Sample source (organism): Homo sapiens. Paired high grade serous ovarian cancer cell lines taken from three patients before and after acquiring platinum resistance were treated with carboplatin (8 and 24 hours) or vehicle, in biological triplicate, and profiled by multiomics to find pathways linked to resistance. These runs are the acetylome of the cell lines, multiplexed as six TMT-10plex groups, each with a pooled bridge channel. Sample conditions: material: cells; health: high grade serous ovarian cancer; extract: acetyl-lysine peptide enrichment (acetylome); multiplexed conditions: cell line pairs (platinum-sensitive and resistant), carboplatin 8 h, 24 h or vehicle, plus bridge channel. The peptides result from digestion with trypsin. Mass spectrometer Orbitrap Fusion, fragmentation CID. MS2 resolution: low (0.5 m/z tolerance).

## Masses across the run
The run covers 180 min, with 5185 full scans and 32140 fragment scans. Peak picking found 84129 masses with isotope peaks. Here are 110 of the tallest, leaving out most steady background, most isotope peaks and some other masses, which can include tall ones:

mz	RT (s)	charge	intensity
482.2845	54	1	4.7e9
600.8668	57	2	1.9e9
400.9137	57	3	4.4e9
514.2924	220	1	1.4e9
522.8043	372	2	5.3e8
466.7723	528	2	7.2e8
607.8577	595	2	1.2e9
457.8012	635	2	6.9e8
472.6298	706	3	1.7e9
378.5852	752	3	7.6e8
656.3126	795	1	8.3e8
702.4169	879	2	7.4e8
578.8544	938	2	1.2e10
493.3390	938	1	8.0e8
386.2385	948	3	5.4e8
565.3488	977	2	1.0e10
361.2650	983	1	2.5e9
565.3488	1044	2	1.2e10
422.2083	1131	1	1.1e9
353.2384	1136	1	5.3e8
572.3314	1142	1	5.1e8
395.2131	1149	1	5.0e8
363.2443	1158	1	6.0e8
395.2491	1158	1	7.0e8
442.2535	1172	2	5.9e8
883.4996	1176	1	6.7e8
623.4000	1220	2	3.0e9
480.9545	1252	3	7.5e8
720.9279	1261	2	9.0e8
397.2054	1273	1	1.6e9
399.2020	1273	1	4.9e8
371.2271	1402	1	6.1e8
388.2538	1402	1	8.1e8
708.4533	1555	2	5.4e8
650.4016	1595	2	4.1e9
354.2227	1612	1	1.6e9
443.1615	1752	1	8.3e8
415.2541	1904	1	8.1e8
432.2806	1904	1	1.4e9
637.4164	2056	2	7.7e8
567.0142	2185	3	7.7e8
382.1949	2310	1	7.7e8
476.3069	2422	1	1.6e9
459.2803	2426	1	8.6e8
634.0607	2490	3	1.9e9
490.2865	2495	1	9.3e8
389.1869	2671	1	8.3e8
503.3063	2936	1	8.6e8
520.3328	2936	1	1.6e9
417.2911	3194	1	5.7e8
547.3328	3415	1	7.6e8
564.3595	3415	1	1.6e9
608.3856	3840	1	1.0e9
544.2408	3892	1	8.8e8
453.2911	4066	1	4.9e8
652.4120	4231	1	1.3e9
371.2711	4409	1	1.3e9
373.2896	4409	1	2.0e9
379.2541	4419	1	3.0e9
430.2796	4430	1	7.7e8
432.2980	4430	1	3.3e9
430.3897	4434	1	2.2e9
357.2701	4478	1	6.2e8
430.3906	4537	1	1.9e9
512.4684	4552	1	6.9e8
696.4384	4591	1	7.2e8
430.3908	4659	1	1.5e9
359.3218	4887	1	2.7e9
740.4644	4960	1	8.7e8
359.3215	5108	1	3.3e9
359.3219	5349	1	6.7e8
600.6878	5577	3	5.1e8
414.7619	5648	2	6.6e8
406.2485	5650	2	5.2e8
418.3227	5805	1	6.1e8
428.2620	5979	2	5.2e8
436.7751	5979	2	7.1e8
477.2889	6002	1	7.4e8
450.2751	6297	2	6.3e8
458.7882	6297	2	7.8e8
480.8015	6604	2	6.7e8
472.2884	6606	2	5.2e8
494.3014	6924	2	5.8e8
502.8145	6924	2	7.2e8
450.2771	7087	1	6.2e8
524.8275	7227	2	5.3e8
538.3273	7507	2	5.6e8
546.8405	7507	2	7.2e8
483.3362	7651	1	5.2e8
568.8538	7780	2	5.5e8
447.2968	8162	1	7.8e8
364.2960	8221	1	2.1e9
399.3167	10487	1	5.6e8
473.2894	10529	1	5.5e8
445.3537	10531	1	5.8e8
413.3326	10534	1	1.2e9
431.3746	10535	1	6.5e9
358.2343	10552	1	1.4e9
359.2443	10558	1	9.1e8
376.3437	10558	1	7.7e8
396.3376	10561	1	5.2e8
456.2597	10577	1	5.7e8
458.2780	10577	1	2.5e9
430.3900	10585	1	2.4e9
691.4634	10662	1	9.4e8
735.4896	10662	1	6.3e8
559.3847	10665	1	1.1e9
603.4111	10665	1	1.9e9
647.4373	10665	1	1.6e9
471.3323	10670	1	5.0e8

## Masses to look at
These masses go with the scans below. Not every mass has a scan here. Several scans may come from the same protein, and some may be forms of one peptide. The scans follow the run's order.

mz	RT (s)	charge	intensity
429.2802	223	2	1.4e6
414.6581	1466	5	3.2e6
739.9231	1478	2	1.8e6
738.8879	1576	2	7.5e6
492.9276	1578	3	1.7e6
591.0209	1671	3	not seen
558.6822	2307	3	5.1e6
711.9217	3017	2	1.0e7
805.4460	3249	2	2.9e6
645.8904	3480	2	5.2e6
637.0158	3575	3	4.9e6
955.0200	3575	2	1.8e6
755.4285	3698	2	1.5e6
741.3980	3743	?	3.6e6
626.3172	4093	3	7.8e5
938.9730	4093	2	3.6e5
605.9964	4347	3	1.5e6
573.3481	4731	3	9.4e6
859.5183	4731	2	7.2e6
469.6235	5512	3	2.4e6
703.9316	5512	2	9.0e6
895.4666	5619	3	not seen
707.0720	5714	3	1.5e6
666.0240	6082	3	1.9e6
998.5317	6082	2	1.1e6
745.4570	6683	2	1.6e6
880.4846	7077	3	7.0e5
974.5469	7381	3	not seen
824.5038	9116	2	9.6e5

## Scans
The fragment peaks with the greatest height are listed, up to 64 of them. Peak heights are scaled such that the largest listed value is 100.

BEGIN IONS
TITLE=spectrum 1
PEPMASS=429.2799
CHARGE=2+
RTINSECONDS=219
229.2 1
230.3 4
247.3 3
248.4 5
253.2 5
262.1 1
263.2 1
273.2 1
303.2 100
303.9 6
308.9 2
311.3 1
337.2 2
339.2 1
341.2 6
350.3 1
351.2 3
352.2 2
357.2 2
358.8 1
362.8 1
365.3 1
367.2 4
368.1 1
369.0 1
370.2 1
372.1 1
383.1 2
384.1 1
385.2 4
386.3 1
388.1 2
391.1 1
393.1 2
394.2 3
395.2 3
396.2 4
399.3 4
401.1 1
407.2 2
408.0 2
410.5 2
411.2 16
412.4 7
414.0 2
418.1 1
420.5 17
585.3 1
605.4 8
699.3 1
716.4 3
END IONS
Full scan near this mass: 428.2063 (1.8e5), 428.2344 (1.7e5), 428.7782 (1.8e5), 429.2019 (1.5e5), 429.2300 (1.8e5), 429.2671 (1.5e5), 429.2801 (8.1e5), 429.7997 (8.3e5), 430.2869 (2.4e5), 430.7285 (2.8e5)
What each peak is: no ion series assigned
Matches: none found

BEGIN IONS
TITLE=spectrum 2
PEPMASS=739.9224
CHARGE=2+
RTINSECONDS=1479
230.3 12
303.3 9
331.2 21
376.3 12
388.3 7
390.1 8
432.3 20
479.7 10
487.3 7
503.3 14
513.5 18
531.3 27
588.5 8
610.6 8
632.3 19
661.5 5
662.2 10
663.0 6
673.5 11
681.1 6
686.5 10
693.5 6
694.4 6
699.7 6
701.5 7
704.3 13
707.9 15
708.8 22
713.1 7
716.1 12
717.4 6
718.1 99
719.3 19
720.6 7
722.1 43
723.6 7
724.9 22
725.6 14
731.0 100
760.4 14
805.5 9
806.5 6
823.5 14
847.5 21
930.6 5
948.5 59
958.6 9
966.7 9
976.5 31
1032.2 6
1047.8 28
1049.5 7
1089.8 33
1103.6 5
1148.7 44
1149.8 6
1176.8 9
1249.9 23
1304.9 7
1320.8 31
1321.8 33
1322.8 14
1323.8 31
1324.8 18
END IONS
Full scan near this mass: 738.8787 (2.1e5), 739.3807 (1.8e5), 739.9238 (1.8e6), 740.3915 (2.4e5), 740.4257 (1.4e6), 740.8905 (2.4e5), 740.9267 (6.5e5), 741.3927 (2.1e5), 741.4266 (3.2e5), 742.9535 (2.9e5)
What each peak is: 303.3 a1 or y2, 331.2 b1, 390.1 y3, 432.3 b2, 503.3 y4, 513.5 b3-H2O, 531.3 b3, 632.3 b4, 673.5 y5, 701.5 b5-H2O, 719.3 b5, 731.0 precursor-H2O++, 760.4 y6, 847.5 y7, 930.6 y8-H2O, 948.5 y8, 958.6 b7-H2O, 976.5 b7, 1089.8 b8, 1148.7 y10, 1149.8 y10 M+1, 1304.9 b10
Matches:
  (+229.16)-TTVTSSK(+42.01)ISQR | near certain, 99%

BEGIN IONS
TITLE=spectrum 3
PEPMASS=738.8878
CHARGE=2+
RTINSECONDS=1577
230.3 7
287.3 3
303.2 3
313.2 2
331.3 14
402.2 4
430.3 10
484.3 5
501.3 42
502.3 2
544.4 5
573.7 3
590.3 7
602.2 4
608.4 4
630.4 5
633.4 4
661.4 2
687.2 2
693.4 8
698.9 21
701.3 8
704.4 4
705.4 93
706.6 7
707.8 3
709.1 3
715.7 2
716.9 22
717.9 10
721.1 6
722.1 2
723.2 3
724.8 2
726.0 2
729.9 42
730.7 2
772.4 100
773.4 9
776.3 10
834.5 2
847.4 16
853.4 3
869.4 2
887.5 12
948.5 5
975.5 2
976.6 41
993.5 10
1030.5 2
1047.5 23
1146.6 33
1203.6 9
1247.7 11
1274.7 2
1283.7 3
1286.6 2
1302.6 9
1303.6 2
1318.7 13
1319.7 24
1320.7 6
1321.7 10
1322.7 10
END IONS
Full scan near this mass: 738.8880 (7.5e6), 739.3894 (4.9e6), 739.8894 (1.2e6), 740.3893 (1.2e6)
What each peak is: 303.2 a1, 313.2 y3-H2O, 331.3 y3 or b1, 402.2 a2, 430.3 b2, 484.3 y4-NH3, 501.3 y4, 502.3 y4 M+1, 590.3 b3, 630.4 y5, 687.2 b4-H2O, 701.3 y6, 705.4 b4, 729.9 precursor-H2O++, 772.4 y7, 773.4 y7 M+1, 776.3 b5, 847.4 b6, 869.4 y8-H2O, 887.5 y8, 948.5 a7, 976.6 b7, 1030.5 y9-NH3, 1047.5 y9, 1146.6 y10 or b8, 1203.6 b9, 1274.7 a10, 1302.6 b10, 1303.6 b10 M+1
Matches:
  (+229.16)-TVC(+57.02)DAAEK(+42.01)GVR | near certain, 99%

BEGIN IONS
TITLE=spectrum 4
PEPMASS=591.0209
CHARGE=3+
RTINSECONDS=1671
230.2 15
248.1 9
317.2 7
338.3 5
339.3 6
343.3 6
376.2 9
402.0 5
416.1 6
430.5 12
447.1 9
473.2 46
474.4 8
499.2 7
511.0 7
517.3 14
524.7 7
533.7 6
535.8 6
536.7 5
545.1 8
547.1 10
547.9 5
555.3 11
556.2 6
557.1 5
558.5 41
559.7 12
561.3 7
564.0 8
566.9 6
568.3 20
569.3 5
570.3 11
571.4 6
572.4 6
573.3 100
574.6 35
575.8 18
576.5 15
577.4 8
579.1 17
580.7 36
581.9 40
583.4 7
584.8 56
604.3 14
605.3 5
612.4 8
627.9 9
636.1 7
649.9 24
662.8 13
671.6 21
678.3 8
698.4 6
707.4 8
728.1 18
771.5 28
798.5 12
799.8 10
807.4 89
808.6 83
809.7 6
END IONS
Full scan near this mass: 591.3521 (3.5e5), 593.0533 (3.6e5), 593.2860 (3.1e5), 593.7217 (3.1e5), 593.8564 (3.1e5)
What each peak is: 317.2 b1, 376.2 y1, 473.2 y2, 474.4 y2 M+1, 517.3 b3, 535.8 y7++, 584.8 y8++, 604.3 b4, 605.3 b4 M+1, 627.9 y9++, 649.9 b10++, 671.6 y10++, 698.4 b11++, 728.1 y11++, 798.5 b6
Matches:
  (+229.16)-SLSSPPSSK(+42.01)RPK(+229.16) | near certain, 99%

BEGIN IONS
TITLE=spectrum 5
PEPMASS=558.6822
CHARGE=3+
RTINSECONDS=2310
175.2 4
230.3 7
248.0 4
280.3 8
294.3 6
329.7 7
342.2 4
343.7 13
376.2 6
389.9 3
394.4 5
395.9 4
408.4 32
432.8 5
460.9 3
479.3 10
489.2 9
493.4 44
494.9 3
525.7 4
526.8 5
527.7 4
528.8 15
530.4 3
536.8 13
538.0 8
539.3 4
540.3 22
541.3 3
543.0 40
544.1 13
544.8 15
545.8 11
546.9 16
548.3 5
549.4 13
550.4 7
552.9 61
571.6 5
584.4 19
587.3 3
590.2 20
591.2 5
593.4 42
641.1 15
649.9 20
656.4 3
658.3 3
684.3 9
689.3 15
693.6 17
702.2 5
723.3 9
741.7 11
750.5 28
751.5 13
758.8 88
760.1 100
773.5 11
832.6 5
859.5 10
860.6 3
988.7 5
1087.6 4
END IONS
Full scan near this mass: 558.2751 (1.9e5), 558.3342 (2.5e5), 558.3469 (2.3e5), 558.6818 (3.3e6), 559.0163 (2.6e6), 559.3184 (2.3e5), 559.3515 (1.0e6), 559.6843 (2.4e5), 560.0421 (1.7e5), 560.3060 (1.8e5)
What each peak is: 175.2 y1, 294.3 b1++, 343.7 b2++, 376.2 y3, 408.4 b3++, 489.2 y4, 493.4 b4++, 543.0 b5++, 544.8 y9++, 552.9 precursor-H2O+++, 584.4 b6-H2O++, 587.3 b1, 590.2 y5, 591.2 y5 M+1, 593.4 b6++, 641.1 b7-H2O++, 649.9 b7++, 684.3 b8-H2O++, 689.3 y6, 693.6 b8++, 741.7 b9-H2O++, 750.5 b9++, 859.5 y7, 860.6 y7 M+1, 988.7 y8, 1087.6 y9
Matches:
  (+229.16)-K(+229.16)VEK(+42.01)VTISNR | near certain, 99%

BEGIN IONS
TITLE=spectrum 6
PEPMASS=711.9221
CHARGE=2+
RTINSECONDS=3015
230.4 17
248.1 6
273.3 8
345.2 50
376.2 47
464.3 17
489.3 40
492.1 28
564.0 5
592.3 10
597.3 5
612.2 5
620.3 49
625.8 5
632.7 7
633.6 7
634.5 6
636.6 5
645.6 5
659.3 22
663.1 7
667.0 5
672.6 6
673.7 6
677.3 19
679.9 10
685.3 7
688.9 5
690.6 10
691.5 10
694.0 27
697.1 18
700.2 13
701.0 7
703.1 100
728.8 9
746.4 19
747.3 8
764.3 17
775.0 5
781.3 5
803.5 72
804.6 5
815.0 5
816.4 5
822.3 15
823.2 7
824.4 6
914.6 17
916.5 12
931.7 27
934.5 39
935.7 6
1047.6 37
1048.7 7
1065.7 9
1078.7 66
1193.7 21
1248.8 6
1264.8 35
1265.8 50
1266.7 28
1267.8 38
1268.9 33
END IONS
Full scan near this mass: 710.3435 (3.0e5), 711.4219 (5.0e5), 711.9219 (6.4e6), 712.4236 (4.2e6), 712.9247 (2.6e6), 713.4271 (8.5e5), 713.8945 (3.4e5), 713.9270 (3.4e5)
What each peak is: 345.2 b1, 376.2 y1, 464.3 a2, 489.3 y2, 492.1 b2, 592.3 a3, 620.3 b3, 659.3 y3 or b4-H2O, 677.3 b4, 703.1 precursor-H2O++, 746.4 y4 or b5-H2O, 764.3 b5, 803.5 y5, 804.6 y5 M+1, 914.6 y6-NH3, 916.5 b6-H2O, 931.7 y6, 934.5 b6, 935.7 b6 M+1, 1047.6 b7, 1048.7 b7 M+1, 1078.7 y7
Matches:
  (+229.16)-DFQGSK(+42.01)LK(+229.16) | near certain, 99%

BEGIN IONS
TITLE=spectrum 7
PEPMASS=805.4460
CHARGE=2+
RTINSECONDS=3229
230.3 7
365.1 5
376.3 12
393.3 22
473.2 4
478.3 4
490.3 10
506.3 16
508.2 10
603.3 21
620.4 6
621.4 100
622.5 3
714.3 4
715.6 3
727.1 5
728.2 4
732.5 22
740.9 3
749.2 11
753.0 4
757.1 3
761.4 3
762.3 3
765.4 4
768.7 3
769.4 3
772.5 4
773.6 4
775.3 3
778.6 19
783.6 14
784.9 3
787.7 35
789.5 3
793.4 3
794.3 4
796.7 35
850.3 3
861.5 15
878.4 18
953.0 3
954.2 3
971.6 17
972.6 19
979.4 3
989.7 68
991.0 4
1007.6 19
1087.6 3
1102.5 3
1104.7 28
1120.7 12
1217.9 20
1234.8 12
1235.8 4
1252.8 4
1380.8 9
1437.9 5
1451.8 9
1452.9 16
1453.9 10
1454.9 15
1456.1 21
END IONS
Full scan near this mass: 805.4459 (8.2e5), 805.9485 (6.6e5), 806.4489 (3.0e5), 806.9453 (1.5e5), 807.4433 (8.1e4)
What each peak is: 376.3 y1, 393.3 b1, 473.2 y2-NH3, 478.3 a2, 490.3 y2, 506.3 b2, 603.3 y3 or b3-H2O, 621.4 b3, 622.5 b3 M+1, 714.3 y4-H2O, 715.6 y4-NH3, 732.5 y4, 749.2 b4, 796.7 precursor-H2O++, 861.5 y5, 878.4 b5, 971.6 y6-H2O, 972.6 y6-NH3, 979.4 a6, 989.7 y6, 1007.6 b6, 1087.6 y7-NH3, 1102.5 b7-H2O, 1104.7 y7, 1120.7 b7, 1217.9 y8, 1234.8 b8, 1235.8 b8 M+1
Matches:
  (+229.16)-YIDQEELNK(+229.16) | near certain, 99%

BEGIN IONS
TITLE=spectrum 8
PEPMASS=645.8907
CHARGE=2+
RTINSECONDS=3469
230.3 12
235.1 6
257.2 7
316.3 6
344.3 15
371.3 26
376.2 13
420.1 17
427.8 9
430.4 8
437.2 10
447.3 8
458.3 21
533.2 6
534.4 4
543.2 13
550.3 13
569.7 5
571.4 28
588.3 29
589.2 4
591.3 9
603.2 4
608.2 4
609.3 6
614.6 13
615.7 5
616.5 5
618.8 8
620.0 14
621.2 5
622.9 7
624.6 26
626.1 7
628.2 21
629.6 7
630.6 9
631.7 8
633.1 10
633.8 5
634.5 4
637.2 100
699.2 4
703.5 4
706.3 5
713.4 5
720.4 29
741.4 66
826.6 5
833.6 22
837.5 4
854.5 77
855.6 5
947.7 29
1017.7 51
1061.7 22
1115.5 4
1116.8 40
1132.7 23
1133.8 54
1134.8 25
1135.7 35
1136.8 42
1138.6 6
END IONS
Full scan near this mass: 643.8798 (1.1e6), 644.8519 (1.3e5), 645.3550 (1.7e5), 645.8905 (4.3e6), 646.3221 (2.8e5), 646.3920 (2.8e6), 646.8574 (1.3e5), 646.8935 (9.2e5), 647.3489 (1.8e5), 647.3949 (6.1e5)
What each peak is: 257.2 y2-NH3, 316.3 a1, 344.3 b1, 371.3 b4++, 427.8 b5++, 430.4 a2, 437.2 y3, 458.3 b2, 543.2 a3, 550.3 y4, 571.4 b3, 637.2 precursor-H2O++, 703.5 y5-NH3, 720.4 y5, 741.4 b4, 826.6 a5, 833.6 y6, 837.5 b5-NH3, 854.5 b5, 855.6 b5 M+1, 947.7 y7, 1017.7 b6, 1116.8 b7
Matches:
  (+229.16)-NNIK(+42.01)LYVR | near certain, 99%

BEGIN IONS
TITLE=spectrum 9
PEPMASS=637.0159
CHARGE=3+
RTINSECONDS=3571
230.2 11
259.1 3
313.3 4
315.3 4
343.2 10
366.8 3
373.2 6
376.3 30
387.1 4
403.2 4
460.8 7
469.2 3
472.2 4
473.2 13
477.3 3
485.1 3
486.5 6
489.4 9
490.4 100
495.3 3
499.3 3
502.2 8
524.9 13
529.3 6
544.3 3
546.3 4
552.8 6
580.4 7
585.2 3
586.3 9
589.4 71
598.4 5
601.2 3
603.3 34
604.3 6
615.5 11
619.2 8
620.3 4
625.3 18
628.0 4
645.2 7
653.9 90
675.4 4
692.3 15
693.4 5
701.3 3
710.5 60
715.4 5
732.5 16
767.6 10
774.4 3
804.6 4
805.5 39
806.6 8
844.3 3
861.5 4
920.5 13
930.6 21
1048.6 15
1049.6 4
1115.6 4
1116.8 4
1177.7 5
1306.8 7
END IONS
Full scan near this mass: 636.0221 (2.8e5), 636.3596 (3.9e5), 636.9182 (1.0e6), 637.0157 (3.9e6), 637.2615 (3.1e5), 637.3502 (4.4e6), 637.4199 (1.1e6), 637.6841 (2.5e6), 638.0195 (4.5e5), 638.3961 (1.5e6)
Relative to scan 7, this peptide measures about 299.15 Da heavier. The peaks in common include scan 7's y1, y2, y4 and y5. Shifted by that mass: that scan's b1 to 692.3 (b3 here), b2 to 805.5 (b4 here), b3 to 920.5 (b5 here), b4 to 1048.6 (b6 here), b5 to 1177.7 (b7 here).
What each peak is: 366.8 y4++, 376.3 y1, 403.2 b4++, 460.8 b5++, 473.2 y2-NH3, 490.4 y2, 495.3 y6++, 524.9 b6++, 529.3 b2, 552.8 y7++, 580.4 b7-H2O++, 589.4 b7++, 603.3 y3, 604.3 y3 M+1, 653.9 b8++, 675.4 b3-NH3, 692.3 b3, 693.4 b3 M+1, 701.3 b9-H2O++, 710.5 b9++, 732.5 y4, 767.6 b10++, 805.5 b4, 806.6 b4 M+1, 861.5 y5, 920.5 b5, 1048.6 b6, 1049.6 b6 M+1, 1177.7 b7
Matches:
  (+229.16)-EK(+42.01)YIDQEELNK(+229.16) | near certain, 99%

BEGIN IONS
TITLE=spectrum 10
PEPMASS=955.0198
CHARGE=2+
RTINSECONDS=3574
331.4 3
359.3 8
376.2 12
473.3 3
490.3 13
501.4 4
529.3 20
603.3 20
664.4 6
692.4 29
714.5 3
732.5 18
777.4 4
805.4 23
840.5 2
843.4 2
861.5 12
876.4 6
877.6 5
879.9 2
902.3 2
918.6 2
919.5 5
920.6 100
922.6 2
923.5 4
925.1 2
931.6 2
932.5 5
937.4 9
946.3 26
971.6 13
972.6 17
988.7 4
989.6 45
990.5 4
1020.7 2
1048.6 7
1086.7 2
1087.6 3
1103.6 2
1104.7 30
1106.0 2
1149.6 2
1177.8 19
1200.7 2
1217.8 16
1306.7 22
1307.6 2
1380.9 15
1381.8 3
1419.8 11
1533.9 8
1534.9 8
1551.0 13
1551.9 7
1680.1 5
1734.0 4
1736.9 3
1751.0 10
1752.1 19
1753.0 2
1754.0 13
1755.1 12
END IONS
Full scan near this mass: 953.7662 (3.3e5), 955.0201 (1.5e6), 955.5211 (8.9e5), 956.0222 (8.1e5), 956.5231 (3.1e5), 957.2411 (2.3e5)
The same neutral mass as scan 9, in a different charge state and at about the same time. The peaks in common include that scan's b5, b6, b7, y1, y2, y3, y4 and y5.
What each peak is: 331.4 a1, 376.2 y1, 473.3 y2-NH3, 490.3 y2, 501.4 a2, 529.3 b2, 603.3 y3, 664.4 a3, 692.4 b3, 714.5 y4-H2O, 732.5 y4, 777.4 a4, 805.4 b4, 861.5 y5, 920.6 b5, 946.3 precursor-H2O++, 971.6 y6-H2O, 972.6 y6-NH3, 989.6 y6, 990.5 y6 M+1, 1048.6 b6, 1086.7 y7-H2O, 1087.6 y7-NH3, 1104.7 y7, 1149.6 a7, 1177.8 b7, 1217.8 y8, 1306.7 b8, 1307.6 b8 M+1, 1380.9 y9, 1381.8 y9 M+1, 1419.8 b9, 1533.9 b10, 1534.9 b10 M+1, 1551.0 y10, 1551.9 y10 M+1
Matches:
  (+229.16)-EK(+42.01)YIDQEELNK(+229.16) | near certain, 99%

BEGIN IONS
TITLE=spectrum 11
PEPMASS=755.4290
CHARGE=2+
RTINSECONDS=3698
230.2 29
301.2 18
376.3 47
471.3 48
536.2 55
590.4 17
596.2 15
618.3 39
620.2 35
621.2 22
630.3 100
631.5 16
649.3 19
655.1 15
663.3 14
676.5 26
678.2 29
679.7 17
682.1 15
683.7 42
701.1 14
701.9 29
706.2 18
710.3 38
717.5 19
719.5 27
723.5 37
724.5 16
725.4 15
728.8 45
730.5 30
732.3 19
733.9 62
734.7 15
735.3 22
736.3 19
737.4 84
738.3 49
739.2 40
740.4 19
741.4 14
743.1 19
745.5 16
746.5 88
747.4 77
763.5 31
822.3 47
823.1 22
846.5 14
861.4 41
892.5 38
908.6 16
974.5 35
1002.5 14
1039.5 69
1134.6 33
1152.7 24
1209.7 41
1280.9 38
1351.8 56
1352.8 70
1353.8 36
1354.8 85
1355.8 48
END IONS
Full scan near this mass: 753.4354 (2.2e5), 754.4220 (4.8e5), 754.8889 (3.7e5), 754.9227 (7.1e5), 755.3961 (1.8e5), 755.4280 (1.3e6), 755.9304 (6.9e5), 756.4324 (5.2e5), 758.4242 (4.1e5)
What each peak is: 301.2 b1, 376.3 y1, 471.3 b2, 536.2 y2, 590.4 a3, 618.3 b3, 649.3 y3, 719.5 a4, 746.5 precursor-H2O++, 763.5 y4, 861.4 b5, 892.5 y5, 974.5 b6, 1039.5 y6, 1134.6 b7, 1209.7 y7
Matches:
  (+229.16)-AK(+42.01)FENLC(+57.02)K(+229.16) | near certain, 99%

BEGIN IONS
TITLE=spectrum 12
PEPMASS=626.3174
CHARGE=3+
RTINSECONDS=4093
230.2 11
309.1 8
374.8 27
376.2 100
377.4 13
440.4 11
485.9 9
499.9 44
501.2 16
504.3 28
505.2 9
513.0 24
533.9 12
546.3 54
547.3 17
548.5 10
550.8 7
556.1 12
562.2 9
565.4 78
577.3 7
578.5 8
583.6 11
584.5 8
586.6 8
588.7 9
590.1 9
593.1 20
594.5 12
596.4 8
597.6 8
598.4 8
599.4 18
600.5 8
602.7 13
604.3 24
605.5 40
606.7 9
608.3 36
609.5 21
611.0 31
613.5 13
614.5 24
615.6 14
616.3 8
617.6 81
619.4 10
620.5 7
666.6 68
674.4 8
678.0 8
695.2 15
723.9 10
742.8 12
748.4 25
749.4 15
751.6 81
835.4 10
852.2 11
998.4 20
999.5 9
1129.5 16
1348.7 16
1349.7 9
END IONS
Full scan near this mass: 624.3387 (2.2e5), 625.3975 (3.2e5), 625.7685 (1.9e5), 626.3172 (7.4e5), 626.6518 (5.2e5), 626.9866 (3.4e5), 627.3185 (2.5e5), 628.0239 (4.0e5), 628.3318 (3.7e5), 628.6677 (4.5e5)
What each peak is: 374.8 y4++, 376.2 y1, 377.4 y1 M+1, 440.4 y5++, 499.9 b7++, 546.3 y2 or b3, 550.8 y7++, 565.4 b8++, 599.4 y3-H2O, 600.5 y3-H2O M+1, 616.3 y8++, 617.6 y3, 666.6 y9++ or b10++, 748.4 y4, 749.4 y4 M+1, 751.6 b11++, 835.4 b6, 998.4 b7, 999.5 b7 M+1, 1129.5 b8
Matches:
  (+229.16)-DNSTMGYMMAK(+42.01)K(+229.16) | near certain, 99%

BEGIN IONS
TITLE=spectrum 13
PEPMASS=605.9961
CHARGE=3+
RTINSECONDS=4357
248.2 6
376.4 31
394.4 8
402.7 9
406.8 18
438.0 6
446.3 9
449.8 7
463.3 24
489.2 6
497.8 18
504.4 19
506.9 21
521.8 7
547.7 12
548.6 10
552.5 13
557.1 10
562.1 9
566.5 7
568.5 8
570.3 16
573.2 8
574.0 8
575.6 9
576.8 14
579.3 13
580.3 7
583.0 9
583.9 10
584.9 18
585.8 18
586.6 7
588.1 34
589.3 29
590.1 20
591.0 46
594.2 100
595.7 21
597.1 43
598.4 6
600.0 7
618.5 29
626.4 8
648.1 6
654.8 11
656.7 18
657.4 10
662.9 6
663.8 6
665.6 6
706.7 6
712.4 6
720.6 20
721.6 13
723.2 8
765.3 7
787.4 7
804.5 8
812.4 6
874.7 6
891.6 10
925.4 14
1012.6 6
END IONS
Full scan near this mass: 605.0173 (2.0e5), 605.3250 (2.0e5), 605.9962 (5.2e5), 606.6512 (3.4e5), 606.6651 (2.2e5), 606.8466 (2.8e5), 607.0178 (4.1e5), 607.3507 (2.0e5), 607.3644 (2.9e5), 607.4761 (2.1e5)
What each peak is: 248.2 b2++, 376.4 y1, 406.8 b4++, 446.3 y5++, 463.3 b5++, 497.8 b6-H2O++, 504.4 y2, 506.9 b6++, 591.0 b7-H2O++, 598.4 a3, 618.5 y3, 626.4 b3, 804.5 y4, 812.4 b4, 891.6 y5, 925.4 b5, 1012.6 b6
Matches:
  (+229.16)-HQMWLSWNQK(+229.16) | near certain, 99%

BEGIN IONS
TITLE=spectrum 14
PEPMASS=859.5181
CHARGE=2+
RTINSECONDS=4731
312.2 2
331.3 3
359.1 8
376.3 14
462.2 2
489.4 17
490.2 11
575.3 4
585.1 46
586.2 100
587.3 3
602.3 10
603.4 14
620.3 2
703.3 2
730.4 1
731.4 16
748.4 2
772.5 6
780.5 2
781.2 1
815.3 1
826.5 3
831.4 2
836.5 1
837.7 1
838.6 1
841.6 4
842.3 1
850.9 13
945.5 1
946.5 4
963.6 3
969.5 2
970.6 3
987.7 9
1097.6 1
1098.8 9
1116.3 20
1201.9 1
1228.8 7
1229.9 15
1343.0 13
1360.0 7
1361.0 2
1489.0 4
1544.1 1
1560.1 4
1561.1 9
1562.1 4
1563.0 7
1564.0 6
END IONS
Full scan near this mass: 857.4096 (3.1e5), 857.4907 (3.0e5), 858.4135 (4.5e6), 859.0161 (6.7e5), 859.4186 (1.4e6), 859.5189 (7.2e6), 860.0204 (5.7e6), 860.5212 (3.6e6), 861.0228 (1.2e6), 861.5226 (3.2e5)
What each peak is: 331.3 a1, 359.1 b1, 376.3 y1, 489.4 y2, 575.3 a3, 585.1 b3-H2O, 602.3 y3, 603.4 b3, 703.3 a4, 731.4 b4, 772.5 y4, 946.5 b6, 970.6 y6-NH3, 987.7 y6, 1098.8 y7-NH3 or b7-H2O, 1116.3 b7, 1228.8 y8, 1229.9 b8, 1343.0 b9, 1360.0 y9, 1361.0 y9 M+1
Matches:
  (+229.16)-EMLQQSK(+42.01)ILK(+229.16) | near certain, 99%

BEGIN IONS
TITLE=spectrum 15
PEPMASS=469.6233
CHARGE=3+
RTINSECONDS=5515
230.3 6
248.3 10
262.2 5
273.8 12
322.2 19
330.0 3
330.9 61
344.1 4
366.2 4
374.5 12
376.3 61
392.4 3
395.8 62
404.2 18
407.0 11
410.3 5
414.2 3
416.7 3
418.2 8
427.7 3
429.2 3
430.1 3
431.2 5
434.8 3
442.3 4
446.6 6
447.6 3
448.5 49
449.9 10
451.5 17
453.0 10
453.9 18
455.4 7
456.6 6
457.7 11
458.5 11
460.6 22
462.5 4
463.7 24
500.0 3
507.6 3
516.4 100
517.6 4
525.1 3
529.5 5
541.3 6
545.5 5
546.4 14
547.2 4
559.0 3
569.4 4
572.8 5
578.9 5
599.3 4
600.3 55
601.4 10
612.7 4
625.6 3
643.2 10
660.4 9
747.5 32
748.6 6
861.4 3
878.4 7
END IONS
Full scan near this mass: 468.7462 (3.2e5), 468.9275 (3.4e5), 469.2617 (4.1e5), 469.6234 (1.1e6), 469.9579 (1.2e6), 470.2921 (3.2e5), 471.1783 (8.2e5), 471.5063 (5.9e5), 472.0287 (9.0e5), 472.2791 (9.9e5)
What each peak is: 273.8 y2++, 330.9 y3++, 374.5 b4++, 376.3 y1, 404.2 y4++, 463.7 precursor-H2O+++, 516.4 b6++, 546.4 y2, 547.2 y2 M+1, 600.3 b3, 601.4 b3 M+1, 660.4 y3, 747.5 b4, 748.6 b4 M+1, 861.4 b5, 878.4 y5
Matches:
  (+229.16)-IWAFNK(+42.01)K(+229.16) | very likely, 95%

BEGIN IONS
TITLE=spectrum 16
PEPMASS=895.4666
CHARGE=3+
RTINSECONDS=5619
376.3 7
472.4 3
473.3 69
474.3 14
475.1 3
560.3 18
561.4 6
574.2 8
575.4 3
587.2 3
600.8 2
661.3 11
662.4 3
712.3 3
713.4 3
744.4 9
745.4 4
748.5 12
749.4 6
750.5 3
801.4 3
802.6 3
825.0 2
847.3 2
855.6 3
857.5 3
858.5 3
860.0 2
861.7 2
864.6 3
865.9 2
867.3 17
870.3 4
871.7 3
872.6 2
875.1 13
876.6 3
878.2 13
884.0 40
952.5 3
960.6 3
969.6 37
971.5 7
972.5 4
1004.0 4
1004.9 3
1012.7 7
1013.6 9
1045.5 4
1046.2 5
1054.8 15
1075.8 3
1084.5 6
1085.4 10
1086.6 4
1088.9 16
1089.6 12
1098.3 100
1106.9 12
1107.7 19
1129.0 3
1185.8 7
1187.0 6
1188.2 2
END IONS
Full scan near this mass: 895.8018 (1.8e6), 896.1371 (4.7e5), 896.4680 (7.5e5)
What each peak is: 376.3 y1, 473.3 y2, 474.3 y2 M+1, 560.3 y3, 561.4 y3 M+1, 574.2 b3, 575.4 b3 M+1, 661.3 y4, 662.4 y4 M+1, 744.4 b4, 745.4 b4 M+1, 748.5 y5, 749.4 y5 M+1, 801.4 b5, 857.5 y14++, 867.3 b14++, 952.5 y7, 971.5 b7, 972.5 b7 M+1, 1012.7 b17++, 1084.5 b8, 1106.9 b19++, 1185.8 b9
Matches:
  (+229.16)-C(+57.02)AIK(+42.01)GGLLTSEEDSGFSTSPK(+229.16) | near certain, 99%

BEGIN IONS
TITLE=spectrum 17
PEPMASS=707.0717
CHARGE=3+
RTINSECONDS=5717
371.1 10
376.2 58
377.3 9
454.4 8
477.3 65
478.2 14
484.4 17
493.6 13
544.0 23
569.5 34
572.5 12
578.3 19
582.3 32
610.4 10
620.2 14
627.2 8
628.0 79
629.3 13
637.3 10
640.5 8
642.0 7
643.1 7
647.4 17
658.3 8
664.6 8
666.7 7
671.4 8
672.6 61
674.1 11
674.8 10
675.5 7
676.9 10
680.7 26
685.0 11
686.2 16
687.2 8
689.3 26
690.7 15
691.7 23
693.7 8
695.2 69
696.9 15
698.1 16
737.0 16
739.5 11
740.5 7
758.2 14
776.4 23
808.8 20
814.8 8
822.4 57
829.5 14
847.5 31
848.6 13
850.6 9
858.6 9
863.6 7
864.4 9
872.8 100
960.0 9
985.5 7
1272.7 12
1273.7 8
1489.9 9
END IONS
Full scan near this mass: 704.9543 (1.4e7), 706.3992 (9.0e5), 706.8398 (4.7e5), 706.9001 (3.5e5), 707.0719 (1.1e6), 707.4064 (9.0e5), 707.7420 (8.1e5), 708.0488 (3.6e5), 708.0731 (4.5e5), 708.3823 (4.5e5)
What each peak is: 376.2 y1, 377.3 y1 M+1, 477.3 y2, 478.2 y2 M+1, 484.4 b7-H2O++, 493.6 b7++, 544.0 b8++, 578.3 b9-H2O++, 628.0 b10-H2O++, 637.3 b10++, 647.4 y3, 671.4 b4, 672.6 b11++, 737.0 b12++, 776.4 y4, 822.4 b13++, 829.5 y5-H2O, 847.5 y5, 848.6 y5 M+1, 863.6 b14-H2O++, 872.8 b14++, 985.5 b7, 1272.7 b10, 1273.7 b10 M+1
Matches:
  (+229.16)-ENVVQSVTSVAEK(+42.01)TK(+229.16) | near certain, 99%

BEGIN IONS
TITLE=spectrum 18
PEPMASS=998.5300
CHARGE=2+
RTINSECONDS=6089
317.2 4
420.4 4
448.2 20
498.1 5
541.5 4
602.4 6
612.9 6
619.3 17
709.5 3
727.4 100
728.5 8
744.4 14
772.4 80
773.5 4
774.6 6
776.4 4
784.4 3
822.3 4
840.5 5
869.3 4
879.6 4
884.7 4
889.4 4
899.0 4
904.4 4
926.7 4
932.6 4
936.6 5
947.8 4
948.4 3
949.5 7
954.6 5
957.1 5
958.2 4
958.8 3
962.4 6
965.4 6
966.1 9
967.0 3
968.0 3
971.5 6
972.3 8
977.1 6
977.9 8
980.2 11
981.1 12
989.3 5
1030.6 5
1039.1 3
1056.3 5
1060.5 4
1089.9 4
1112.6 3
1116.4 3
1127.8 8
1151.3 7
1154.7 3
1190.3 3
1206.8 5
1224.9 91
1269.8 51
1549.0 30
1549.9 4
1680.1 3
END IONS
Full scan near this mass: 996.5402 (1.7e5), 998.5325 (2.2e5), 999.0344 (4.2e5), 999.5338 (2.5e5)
What each peak is: 317.2 b1, 420.4 a2, 448.2 b2, 602.4 b4, 612.9 y12++, 709.5 y7-H2O, 727.4 y7, 728.5 y7 M+1, 744.4 a5, 772.4 b5, 773.5 b5 M+1, 840.5 y16++, 949.5 b7-NH3, 1030.6 y10, 1127.8 y11, 1154.7 b9, 1206.8 y12-H2O, 1224.9 y12, 1269.8 b10, 1549.0 y15, 1549.9 y15 M+1, 1680.1 y16
Matches:
  (+229.16)-SMPGK(+42.01)PPGMDPIASALR | near certain, 99%

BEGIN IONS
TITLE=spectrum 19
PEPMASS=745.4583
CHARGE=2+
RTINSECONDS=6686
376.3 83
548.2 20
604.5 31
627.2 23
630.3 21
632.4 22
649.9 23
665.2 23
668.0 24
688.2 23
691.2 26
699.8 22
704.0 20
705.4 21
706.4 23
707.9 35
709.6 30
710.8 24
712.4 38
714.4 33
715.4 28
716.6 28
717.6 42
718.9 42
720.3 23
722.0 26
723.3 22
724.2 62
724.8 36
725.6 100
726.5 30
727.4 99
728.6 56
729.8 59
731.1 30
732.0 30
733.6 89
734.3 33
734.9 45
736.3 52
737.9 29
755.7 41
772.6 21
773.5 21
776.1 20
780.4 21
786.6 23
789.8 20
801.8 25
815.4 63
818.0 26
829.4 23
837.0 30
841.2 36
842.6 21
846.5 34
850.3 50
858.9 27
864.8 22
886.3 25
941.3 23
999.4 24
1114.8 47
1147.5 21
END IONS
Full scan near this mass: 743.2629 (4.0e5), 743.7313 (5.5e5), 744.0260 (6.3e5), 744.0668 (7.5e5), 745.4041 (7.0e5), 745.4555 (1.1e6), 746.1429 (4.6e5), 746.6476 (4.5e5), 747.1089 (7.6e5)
What each peak is: 376.3 y1, 604.5 y3, 717.6 y4, 736.3 precursor-H2O++, 846.5 y5, 1114.8 b7
Matches:
  (+229.16)-LMK(+42.01)EILDK(+229.16) | near certain, 98%

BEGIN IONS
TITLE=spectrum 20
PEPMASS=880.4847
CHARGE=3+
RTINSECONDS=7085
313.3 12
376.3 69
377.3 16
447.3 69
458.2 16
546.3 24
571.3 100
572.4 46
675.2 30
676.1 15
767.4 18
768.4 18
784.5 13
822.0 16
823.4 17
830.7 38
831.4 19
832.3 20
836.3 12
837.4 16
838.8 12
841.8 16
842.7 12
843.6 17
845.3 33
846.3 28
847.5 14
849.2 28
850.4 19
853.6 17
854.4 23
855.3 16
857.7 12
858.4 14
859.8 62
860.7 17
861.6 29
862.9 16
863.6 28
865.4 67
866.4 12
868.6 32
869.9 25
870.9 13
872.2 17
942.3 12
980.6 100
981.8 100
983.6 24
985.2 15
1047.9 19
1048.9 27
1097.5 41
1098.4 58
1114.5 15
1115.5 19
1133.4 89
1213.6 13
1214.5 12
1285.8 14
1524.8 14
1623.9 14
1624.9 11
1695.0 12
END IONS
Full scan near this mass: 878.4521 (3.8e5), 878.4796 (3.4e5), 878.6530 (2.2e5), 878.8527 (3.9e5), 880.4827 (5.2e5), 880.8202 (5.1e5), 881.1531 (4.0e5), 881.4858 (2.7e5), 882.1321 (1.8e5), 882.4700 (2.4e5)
What each peak is: 376.3 y1, 377.3 y1 M+1, 447.3 y2, 458.2 b2, 546.3 y3, 571.3 b3, 572.4 b3 M+1, 675.2 y4, 676.1 y4 M+1, 767.4 b5, 823.4 b13-H2O++, 830.7 y12++, 832.3 b13++, 845.3 y5, 863.6 b6-H2O, 980.6 b7, 1047.9 b16++, 1097.5 b17++
Matches:
  (+229.16)-EVIPVNVPEAQEEMK(+42.01)EVAK(+229.16) | near certain, 99%

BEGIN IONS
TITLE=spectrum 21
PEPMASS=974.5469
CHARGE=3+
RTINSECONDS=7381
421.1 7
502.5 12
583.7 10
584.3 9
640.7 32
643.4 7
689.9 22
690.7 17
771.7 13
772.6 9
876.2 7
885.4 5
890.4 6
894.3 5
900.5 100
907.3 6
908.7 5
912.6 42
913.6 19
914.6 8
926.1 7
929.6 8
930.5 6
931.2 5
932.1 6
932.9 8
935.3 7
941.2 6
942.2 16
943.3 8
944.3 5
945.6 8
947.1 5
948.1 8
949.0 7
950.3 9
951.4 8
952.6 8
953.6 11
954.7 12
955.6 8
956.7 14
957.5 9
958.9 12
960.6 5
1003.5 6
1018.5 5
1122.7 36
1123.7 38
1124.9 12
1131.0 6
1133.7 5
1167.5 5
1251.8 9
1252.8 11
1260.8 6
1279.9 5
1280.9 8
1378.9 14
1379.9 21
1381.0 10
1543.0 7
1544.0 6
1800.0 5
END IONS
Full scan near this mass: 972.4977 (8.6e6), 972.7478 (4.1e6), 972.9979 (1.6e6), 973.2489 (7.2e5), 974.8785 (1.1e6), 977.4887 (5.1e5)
What each peak is: 502.5 b6++, 583.7 b7++, 640.7 b8++, 643.4 y5, 689.9 b9++, 771.7 b10++ or y13++, 912.6 y8, 913.6 y8 M+1, 1003.5 b6, 1122.7 y10, 1251.8 y11, 1279.9 b8, 1378.9 b9, 1379.9 y12, 1381.0 y12 M+1, 1543.0 y13, 1544.0 y13 M+1
Matches:
  (+229.16)-K(+42.01)LAQQYYLVYQEPIPTAQLVQR isolated at M+1 | likely, 65%
  (+229.16)-K(+42.01)LAQQYYLVYQ(+0.98)EPIPTAQLVQR | long shot, 30%
The extra dalton could be deamidation or an isotope peak.

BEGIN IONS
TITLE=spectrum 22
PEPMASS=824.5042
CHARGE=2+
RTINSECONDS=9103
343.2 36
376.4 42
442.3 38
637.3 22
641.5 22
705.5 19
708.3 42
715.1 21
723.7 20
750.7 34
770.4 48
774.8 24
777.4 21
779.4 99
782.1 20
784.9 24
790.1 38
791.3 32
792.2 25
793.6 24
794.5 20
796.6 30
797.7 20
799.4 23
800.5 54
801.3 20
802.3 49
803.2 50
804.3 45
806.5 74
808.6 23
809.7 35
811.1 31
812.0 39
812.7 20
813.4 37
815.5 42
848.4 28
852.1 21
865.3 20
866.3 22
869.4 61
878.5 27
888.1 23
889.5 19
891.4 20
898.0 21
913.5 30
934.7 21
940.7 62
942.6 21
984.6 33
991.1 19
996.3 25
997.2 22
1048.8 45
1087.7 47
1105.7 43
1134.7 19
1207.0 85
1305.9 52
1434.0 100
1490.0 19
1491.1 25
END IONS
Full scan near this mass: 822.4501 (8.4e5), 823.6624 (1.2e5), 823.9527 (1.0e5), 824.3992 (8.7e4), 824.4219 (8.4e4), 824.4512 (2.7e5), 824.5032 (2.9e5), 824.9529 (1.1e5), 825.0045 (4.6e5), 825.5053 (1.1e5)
What each peak is: 343.2 b1, 442.3 b2, 800.5 b6, 801.3 b6 M+1, 815.5 precursor-H2O++, 848.4 y8, 913.5 b7, 984.6 b8, 1048.8 y10, 1105.7 y11, 1207.0 y12, 1305.9 y13
Matches:
  (+229.16)-LVTGTVLAVFGSVR | near certain, 99%

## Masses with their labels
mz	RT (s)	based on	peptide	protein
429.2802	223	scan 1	unassigned	-
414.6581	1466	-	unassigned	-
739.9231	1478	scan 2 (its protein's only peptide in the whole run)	(+229.16)-TTVTSSK(+42.01)ISQR	PHC3 (rests on one peptide)
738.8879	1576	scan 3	(+229.16)-TVC(+57.02)DAAEK(+42.01)GVR	PLIN3
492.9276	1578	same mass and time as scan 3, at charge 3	(+229.16)-TVC(+57.02)DAAEK(+42.01)GVR	PLIN3
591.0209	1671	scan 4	(+229.16)-SLSSPPSSK(+42.01)RPK(+229.16)	NFIB
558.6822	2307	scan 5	(+229.16)-K(+229.16)VEK(+42.01)VTISNR	HSP90AB1 (or a close relative)
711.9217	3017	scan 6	(+229.16)-DFQGSK(+42.01)LK(+229.16)	EWSR1
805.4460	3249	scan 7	(+229.16)-YIDQEELNK(+229.16)	HSP90AB1 (or a close relative)
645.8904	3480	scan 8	(+229.16)-NNIK(+42.01)LYVR	HSP90AB1 (or a close relative)
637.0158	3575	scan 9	(+229.16)-EK(+42.01)YIDQEELNK(+229.16)	HSP90AB1 (or a close relative)
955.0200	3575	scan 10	(+229.16)-EK(+42.01)YIDQEELNK(+229.16)	HSP90AB1 (or a close relative)
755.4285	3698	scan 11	(+229.16)-AK(+42.01)FENLC(+57.02)K(+229.16)	HSP90AB1 (or a close relative)
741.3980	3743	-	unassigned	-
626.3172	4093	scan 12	(+229.16)-DNSTMGYMMAK(+42.01)K(+229.16)	HSP90AB1 (or a close relative)
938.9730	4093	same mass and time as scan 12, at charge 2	(+229.16)-DNSTMGYMMAK(+42.01)K(+229.16)	HSP90AB1 (or a close relative)
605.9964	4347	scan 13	(+229.16)-HQMWLSWNQK(+229.16)	PLIN3
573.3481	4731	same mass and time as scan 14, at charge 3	(+229.16)-EMLQQSK(+42.01)ILK(+229.16)	HSP90AB1 (or a close relative)
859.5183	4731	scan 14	(+229.16)-EMLQQSK(+42.01)ILK(+229.16)	HSP90AB1 (or a close relative)
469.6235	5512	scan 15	(+229.16)-IWAFNK(+42.01)K(+229.16)	EPRS1
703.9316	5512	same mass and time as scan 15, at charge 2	(+229.16)-IWAFNK(+42.01)K(+229.16)	EPRS1
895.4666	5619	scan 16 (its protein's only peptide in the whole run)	(+229.16)-C(+57.02)AIK(+42.01)GGLLTSEEDSGFSTSPK(+229.16)	ZNF148 (rests on one peptide)
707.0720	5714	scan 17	(+229.16)-ENVVQSVTSVAEK(+42.01)TK(+229.16)	SNCG
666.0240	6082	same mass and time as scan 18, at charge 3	(+229.16)-SMPGK(+42.01)PPGMDPIASALR	TLE3 (or a close relative)
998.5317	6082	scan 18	(+229.16)-SMPGK(+42.01)PPGMDPIASALR	TLE3 (or a close relative)
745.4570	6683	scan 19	(+229.16)-LMK(+42.01)EILDK(+229.16)	HSP90AB1 (or a close relative)
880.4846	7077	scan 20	(+229.16)-EVIPVNVPEAQEEMK(+42.01)EVAK(+229.16)	EPRS1
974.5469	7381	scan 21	(+229.16)-K(+42.01)LAQQYYLVYQEPIPTAQLVQR isolated at M+1 (uncertain)	PSMA2
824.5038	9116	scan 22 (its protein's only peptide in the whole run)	(+229.16)-LVTGTVLAVFGSVR	POLD2 (rests on one peptide)

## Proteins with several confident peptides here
- Scans 3 and 13: 2 peptides of Perilipin-3 (PLIN3, O60664). These scans cover residues 58-68 and 298-307 of its 434 residues.
- Scans 5, 7, 8, 9, 10, 11, 12, 14 and 19: 8 peptides of Heat shock protein HSP 90-beta (HSP90AB1, P08238). These scans cover residues 274-284, 351-358, 393-402, 558-583 and 613-624 of its 724 residues. Each could also come from a close relative.
- Scans 15 and 20: 2 peptides of Bifunctional glutamate/proline--tRNA ligase (EPRS1, P07814). These scans cover residues 492-498 and 514-532 of its 1512 residues.